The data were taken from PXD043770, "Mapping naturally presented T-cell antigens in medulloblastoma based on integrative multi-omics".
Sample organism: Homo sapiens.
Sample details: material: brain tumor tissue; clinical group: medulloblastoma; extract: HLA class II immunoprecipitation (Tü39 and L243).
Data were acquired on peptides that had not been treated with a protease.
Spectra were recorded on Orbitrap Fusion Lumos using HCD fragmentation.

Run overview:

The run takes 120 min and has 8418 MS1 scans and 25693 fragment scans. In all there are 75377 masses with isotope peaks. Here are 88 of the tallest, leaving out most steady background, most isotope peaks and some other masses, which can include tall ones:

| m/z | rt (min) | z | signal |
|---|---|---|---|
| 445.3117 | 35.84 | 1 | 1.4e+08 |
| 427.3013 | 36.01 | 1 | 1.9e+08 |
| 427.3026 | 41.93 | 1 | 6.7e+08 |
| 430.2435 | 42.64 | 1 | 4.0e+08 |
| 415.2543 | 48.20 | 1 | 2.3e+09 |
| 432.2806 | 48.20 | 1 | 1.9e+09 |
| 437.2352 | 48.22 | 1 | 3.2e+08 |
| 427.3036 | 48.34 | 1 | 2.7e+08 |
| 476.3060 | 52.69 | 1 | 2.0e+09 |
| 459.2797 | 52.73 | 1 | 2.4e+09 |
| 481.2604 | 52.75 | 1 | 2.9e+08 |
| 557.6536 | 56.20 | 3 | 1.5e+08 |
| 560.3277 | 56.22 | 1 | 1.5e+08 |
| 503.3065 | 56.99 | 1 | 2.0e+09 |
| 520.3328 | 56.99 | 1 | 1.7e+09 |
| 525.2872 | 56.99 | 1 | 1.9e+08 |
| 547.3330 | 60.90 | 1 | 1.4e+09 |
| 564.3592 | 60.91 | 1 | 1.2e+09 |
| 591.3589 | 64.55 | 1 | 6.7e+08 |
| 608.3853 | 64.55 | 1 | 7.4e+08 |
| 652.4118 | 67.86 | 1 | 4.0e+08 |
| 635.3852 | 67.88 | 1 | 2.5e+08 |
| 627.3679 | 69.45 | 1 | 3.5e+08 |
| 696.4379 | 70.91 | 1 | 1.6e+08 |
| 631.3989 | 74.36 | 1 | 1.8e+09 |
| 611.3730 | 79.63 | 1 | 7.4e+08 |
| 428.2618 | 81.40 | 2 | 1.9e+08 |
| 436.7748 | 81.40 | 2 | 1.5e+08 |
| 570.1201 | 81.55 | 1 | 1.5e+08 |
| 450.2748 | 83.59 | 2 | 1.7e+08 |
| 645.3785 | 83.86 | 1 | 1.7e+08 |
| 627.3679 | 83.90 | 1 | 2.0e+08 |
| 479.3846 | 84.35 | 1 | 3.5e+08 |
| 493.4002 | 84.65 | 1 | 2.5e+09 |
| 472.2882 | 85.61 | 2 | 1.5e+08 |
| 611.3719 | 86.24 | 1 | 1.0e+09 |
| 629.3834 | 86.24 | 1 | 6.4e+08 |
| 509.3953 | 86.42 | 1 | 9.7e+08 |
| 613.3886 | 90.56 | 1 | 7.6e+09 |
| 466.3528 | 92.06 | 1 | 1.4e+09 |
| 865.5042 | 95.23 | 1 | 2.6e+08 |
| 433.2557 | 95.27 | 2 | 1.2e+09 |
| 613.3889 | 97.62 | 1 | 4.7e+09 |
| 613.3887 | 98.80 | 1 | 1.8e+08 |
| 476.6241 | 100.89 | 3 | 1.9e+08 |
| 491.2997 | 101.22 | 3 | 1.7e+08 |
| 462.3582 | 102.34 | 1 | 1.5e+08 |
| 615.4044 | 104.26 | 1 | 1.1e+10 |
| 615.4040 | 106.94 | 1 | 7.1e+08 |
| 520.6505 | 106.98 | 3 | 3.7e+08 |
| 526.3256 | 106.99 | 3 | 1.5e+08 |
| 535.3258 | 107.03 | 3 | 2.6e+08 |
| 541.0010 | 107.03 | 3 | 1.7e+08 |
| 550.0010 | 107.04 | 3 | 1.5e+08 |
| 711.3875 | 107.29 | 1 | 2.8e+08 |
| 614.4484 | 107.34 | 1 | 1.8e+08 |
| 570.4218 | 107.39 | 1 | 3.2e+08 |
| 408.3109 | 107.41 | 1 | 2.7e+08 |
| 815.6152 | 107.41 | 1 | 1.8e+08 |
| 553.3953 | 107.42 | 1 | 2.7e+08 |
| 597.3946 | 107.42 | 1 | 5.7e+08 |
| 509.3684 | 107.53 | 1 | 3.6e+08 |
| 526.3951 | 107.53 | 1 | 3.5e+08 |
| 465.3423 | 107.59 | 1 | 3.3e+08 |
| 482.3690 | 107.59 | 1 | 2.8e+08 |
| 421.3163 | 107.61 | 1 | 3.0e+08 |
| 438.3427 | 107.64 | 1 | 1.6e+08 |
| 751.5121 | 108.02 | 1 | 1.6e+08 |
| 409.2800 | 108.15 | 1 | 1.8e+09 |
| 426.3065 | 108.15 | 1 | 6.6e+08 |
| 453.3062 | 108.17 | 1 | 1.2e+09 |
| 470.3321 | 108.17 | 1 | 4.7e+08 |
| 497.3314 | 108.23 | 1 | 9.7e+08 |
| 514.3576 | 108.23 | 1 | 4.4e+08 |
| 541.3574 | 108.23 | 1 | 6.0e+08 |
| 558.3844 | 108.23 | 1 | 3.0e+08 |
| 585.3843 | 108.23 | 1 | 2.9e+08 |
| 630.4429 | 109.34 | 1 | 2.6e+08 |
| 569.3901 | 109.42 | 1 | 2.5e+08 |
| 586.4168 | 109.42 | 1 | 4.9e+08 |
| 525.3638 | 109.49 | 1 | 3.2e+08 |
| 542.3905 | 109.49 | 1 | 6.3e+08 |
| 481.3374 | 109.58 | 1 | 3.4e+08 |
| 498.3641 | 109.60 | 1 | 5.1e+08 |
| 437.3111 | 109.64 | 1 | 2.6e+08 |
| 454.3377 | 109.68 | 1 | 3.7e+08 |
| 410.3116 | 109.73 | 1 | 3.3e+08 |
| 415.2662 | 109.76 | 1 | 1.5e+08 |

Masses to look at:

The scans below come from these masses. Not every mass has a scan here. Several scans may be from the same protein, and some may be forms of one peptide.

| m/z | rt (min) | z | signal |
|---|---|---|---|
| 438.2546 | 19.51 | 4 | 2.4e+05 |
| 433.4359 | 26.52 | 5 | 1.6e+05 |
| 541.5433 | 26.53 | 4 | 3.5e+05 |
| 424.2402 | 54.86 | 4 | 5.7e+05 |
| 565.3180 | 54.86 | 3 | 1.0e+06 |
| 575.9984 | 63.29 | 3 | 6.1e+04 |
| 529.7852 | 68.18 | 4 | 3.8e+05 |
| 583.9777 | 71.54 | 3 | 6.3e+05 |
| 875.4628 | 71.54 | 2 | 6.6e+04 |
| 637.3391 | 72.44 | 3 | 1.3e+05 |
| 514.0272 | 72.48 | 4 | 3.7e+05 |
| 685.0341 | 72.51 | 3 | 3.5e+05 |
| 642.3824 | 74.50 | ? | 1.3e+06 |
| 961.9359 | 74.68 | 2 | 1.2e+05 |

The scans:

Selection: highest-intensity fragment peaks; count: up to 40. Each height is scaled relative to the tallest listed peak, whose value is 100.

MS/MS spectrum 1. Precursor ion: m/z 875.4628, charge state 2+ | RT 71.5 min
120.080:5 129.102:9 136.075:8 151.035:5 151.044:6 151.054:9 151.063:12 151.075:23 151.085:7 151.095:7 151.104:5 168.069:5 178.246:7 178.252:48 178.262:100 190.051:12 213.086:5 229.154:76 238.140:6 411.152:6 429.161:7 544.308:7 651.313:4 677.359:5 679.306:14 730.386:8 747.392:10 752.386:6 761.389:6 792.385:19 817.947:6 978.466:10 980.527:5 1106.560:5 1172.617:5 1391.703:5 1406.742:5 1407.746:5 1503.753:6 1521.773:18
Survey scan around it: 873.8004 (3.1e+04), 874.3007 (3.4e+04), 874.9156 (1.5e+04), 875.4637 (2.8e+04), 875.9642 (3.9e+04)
Call: DPDTLHIWKTNSLPL 0.99
Fragment assignments: 213.09 b2, 229.15 y2, 411.15 b4-18, 429.16 b4, 677.36 internal PDTLHI, 679.31 b6, 752.39 b13-18^2, 761.39 b13^2, 792.39 b7, 817.95 y14^2, 978.47 b8, 1106.56 b9, 1503.75 b13-18, 1521.77 b13

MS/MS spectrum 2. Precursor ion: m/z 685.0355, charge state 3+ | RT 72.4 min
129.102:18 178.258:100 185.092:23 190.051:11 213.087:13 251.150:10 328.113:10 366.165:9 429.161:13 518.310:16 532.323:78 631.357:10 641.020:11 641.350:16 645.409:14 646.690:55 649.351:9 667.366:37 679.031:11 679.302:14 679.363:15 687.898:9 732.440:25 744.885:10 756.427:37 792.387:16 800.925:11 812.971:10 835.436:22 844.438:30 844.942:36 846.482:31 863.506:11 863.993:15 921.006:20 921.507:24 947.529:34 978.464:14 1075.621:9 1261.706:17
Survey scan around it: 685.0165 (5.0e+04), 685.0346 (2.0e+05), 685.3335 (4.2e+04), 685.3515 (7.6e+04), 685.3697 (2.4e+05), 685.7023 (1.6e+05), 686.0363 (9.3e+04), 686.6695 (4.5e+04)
Against scan 1, the neutral mass is about 303.17 Da heavier. Shared peaks include scan 1's b2, b4, b6, b7 and b8. Shifted by that mass: scan 1's y2 to 532.32 (y4 here).
Call: DPDTLHIWKTNSLPLRF 0.99
Fragment assignments: 185.09 a2, 213.09 b2, 251.15 internal LH, 328.11 b3, 429.16 b4, 532.32 y4, 631.36 y10^2, 645.41 y5, 646.69 y16^3, 679.03 precursor-18^3, 679.30 b6, 679.36 precursor-17^3, 687.90 y11^2, 732.44 y6, 756.43 y12^2, 792.39 b7, 812.97 y13^2, 846.48 y7, 921.01 y15^2, 921.51 y15^2 iso1, 947.53 y8, 978.46 b8, 1075.62 y9, 1261.71 y10

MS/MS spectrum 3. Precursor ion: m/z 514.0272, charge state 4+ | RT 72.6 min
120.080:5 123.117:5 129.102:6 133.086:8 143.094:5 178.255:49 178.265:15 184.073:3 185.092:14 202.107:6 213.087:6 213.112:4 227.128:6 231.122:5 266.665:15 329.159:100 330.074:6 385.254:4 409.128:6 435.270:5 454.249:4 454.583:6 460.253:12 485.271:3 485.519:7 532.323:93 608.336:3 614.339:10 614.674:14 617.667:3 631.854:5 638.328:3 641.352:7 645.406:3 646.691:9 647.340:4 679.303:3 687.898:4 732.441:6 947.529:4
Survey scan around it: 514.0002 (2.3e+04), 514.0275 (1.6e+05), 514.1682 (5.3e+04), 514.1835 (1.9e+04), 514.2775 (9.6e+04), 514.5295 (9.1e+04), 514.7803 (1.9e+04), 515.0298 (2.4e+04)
Same neutral mass as scan 2, in a different charge state and at about the same time. The peaks in common include scan 2's b2, b6, y4, y5, y6, y8, y11^2 and y16^3.
Call: DPDTLHIWKTNSLPLRF 0.99
Fragment assignments: 120.08 immonium F, 185.09 a2, 213.09 b2, 266.67 y4^2, 435.27 y3, 485.27 y16^4, 485.52 y16^4 iso1, 532.32 y4, 614.34 y15^3, 614.67 y15^3 iso1, 645.41 y5, 646.69 y16^3, 679.30 b6, 687.90 y11^2, 732.44 y6, 947.53 y8

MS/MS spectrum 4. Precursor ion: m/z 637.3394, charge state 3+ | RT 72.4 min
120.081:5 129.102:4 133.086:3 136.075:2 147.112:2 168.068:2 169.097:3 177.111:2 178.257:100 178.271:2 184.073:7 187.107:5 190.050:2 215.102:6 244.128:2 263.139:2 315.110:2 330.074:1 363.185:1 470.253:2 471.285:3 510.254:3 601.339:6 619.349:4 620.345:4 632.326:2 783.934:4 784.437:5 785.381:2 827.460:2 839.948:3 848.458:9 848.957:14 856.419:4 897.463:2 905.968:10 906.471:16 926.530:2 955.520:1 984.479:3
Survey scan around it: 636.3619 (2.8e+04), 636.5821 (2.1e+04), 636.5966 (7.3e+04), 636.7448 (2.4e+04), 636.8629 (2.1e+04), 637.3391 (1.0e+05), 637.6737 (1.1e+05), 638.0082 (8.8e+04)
Call: VDETLRLVQAFQFTDK 0.99
Fragment assignments: 120.08 immonium F, 129.10 y1-18, 147.11 y1, 187.11 a2, 215.10 b2, 244.13 y2-18, 363.19 y3, 510.25 y4, 783.93 y13^2, 784.44 y13^2 iso1, 785.38 y6, 827.46 b7, 839.95 y14-17^2, 848.46 y14^2, 848.96 y14^2 iso1, 856.42 y7, 897.46 y15-17^2, 905.97 y15^2, 906.47 y15^2 iso1, 926.53 b8, 984.48 y8

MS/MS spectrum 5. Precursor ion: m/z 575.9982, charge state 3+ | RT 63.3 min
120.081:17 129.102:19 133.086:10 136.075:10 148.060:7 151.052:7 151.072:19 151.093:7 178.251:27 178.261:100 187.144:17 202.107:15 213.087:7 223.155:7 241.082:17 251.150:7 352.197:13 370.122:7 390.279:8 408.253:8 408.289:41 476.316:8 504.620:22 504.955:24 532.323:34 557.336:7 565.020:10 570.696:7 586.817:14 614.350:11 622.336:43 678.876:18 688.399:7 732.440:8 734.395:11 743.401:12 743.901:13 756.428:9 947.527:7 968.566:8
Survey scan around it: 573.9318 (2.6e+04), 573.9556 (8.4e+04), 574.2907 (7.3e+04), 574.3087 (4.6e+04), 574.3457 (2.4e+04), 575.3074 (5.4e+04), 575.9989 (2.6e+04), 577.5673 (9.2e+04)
Compared with scan 3, the neutral mass is about 327.11 Da lighter. Shared peaks include scan 3's y4, y6 and y8. Moved by the same mass: scan 3's b6 to 352.20 (b3 here).
Call: TLHIWKTNSLPLRF 0.70; TIHIWKTNSLPLRF 0.20
Fragment assignments under the best match: 120.08 immonium F, 187.14 a2, 352.20 b3, 504.62 y12^3, 504.96 y12^3 iso1, 532.32 y4, 732.44 y6, 756.43 y12^2, 947.53 y8

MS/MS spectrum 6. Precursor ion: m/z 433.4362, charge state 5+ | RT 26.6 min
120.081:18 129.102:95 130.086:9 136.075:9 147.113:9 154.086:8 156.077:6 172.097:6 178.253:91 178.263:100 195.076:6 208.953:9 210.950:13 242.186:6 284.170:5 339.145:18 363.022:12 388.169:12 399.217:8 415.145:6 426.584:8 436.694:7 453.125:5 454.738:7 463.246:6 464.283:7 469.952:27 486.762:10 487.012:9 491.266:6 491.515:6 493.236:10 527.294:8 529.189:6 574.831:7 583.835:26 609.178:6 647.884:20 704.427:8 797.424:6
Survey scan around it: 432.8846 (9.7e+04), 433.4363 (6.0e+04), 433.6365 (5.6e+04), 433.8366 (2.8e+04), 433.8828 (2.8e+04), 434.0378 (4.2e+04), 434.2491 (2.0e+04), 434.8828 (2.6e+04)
Call: NPSDDNILKIKQGAKEQHK 0.99
Fragment assignments: 129.10 y1-18, 130.09 y1-17, 147.11 y1, 195.08 b2-17, 284.17 y2, 399.22 y7^2, 415.15 internal PSDD, 463.25 y8^2, 469.95 y12^3, 527.29 y9^2, 529.19 b5, 574.83 y10-18^2, 583.84 y10^2, 647.88 y11^2, 704.43 y12^2, 797.42 y7

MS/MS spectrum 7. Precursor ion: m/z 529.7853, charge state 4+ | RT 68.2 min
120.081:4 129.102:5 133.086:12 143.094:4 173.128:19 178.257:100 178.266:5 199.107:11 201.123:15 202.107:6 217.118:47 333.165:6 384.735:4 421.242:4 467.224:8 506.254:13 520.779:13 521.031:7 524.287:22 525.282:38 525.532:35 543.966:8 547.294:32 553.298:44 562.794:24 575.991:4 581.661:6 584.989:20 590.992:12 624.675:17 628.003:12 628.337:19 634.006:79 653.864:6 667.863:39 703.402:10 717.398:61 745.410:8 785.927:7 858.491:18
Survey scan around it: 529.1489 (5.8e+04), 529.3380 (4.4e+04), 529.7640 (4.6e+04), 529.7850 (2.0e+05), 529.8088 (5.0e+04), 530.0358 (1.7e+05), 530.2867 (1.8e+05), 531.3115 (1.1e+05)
Call: SRDRFSYVLPLVHSLEPT 0.90
Fragment assignments: 120.08 immonium F, 173.13 internal SL-28, 199.11 y2-18, 201.12 internal SL, 217.12 y2, 333.17 y6-18^2, 467.22 internal HSLE, 506.25 b8^2, 524.29 b13^3, 525.28 precursor-18^4, 525.53 precursor-17^4, 553.30 b14^3, 562.79 b9^2, 590.99 b15^3, 634.01 b16^3, 667.86 b11^2, 717.40 b12^2, 785.93 b13^2

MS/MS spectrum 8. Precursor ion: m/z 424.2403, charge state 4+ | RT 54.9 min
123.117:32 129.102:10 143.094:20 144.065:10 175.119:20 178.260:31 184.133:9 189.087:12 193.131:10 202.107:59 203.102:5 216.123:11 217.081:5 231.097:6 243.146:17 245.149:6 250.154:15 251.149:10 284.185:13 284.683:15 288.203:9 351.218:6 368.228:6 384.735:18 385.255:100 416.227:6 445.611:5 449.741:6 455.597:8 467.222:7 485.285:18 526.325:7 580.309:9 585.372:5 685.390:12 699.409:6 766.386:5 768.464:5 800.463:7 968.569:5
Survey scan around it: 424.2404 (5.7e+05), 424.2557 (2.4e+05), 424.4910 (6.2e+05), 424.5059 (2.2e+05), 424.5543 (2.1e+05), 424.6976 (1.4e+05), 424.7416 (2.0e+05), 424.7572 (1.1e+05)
Call: DTLHIWKTNSLPLR 0.75; DTIHIWKTNSLPLR 0.20
Fragment assignments under the best match: 175.12 y1, 189.09 a2, 193.13 y3^2, 217.08 b2, 284.19 y5-18^2, 288.20 y2, 368.23 y3-17, 385.26 y3, 416.23 internal WKT, 455.60 y11^3, 467.22 b4, 580.31 b5, 585.37 y5, 699.41 y6, 766.39 b6, 800.46 y7

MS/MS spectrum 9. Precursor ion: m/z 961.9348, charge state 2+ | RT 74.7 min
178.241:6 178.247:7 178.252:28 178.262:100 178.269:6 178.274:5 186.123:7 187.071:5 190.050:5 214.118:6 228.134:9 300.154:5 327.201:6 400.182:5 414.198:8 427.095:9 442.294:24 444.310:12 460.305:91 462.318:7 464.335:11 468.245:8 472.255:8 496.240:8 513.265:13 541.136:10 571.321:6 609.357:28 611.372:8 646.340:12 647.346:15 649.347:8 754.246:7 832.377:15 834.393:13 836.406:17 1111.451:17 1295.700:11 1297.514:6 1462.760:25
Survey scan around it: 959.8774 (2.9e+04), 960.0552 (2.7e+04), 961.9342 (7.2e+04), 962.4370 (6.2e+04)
Call: EAQALLEGFEGEMDMRP 0.80
Fragment assignments: 400.18 b4, 496.24 b5-17, 513.27 b5, 1111.45 y9, 1297.51 y11

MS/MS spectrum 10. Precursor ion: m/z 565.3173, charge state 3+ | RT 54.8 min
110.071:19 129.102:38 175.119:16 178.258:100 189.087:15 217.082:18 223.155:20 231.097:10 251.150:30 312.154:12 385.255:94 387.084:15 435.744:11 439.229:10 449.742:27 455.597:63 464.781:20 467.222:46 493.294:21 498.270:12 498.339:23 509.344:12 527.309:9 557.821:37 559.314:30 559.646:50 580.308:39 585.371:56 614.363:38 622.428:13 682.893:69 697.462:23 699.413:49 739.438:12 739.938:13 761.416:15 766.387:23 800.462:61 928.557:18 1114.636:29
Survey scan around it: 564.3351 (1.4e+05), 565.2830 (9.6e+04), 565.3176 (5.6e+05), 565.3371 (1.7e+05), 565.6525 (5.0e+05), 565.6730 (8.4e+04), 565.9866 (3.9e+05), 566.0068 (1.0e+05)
Call: DTLHIWKTNSLPLR 0.75; DTIHIWKTNSLPLR 0.20
Fragment assignments under the best match: 110.07 immonium H, 175.12 y1, 189.09 a2, 217.08 b2, 223.16 internal LH-28, 251.15 internal LH, 312.15 b3-18, 385.26 y3, 439.23 b7-17^2, 455.60 y11^3, 464.78 y8^2, 467.22 b4, 493.29 y12^3, 498.27 b8^2, 498.34 y4, 557.82 y9^2, 559.31 precursor-18^3, 559.65 precursor-17^3, 580.31 b5, 585.37 y5, 614.36 y10^2, 682.89 y11^2, 699.41 y6, 739.44 y12^2, 739.94 y12^2 iso1, 766.39 b6, 800.46 y7, 928.56 y8, 1114.64 y9

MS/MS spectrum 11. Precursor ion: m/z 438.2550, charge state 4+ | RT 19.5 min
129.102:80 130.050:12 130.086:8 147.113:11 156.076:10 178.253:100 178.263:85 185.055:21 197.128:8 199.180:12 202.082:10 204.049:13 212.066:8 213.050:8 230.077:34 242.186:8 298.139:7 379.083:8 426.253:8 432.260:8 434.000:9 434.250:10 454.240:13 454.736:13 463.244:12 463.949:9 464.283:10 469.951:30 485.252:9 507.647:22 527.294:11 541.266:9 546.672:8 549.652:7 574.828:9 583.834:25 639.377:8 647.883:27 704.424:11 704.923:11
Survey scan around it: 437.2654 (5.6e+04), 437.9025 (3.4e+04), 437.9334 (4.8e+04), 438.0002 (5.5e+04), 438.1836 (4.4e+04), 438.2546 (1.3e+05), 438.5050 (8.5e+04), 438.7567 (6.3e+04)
Relative to scan 6, this peptide measures about 413.15 Da lighter. Recurring here: scan 6's y1, y8^2, y9^2, y10^2, y11^2, y12^2 and y12^3.
Call: DNILKIKQGAKEQHK 0.99
Fragment assignments: 129.10 y1-18, 130.09 y1-17, 147.11 y1, 202.08 a2, 212.07 b2-18, 213.05 b2-17, 230.08 b2, 432.26 y11^3, 434.00 precursor-17^4, 434.25 precursor-17^4 iso1, 454.24 y8-18^2, 454.74 y8-17^2, 463.24 y8^2, 469.95 y12^3, 507.65 y13^3, 527.29 y9^2, 541.27 y4, 574.83 y10-18^2, 583.83 y10^2, 647.88 y11^2, 704.42 y12^2, 704.92 y12^2 iso1

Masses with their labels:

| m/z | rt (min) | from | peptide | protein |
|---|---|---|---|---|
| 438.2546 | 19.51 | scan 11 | DNILKIKQGAKEQHK | PLXND1 |
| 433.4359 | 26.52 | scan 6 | NPSDDNILKIKQGAKEQHK | PLXND1 |
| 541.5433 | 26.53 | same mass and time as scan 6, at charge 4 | NPSDDNILKIKQGAKEQHK | PLXND1 |
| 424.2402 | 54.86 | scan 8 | DTLHIWKTNSLPLR (I or L uncertain) | PLXND1 (or a close relative) |
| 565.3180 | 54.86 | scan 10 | DTLHIWKTNSLPLR (I or L uncertain) | PLXND1 (or a close relative) |
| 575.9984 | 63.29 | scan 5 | TLHIWKTNSLPLRF (I or L uncertain) | PLXND1 (or a close relative) |
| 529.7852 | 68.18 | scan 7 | SRDRFSYVLPLVHSLEPT | PLXND1 |
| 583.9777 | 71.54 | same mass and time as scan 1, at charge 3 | DPDTLHIWKTNSLPL | PLXND1 |
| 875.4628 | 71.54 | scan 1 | DPDTLHIWKTNSLPL | PLXND1 |
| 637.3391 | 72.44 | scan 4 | VDETLRLVQAFQFTDK | PRDX1 |
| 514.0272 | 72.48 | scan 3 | DPDTLHIWKTNSLPLRF | PLXND1 |
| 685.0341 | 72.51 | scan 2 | DPDTLHIWKTNSLPLRF | PLXND1 |
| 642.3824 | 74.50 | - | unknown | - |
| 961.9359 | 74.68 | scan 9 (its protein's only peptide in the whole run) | EAQALLEGFEGEMDMRP (uncertain) | RSPH1, if the peptide is right (rests on one peptide) |

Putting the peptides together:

- Scans 1, 2, 3, 5, 6, 7, 8, 10 and 11: 7 peptides of Plexin-D1 (PLXND1, Q9Y4D7). These scans cover residues 258-276, 972-989 and 1755-1771 of its 1925 residues. 2 of the peptides could also come from a close relative.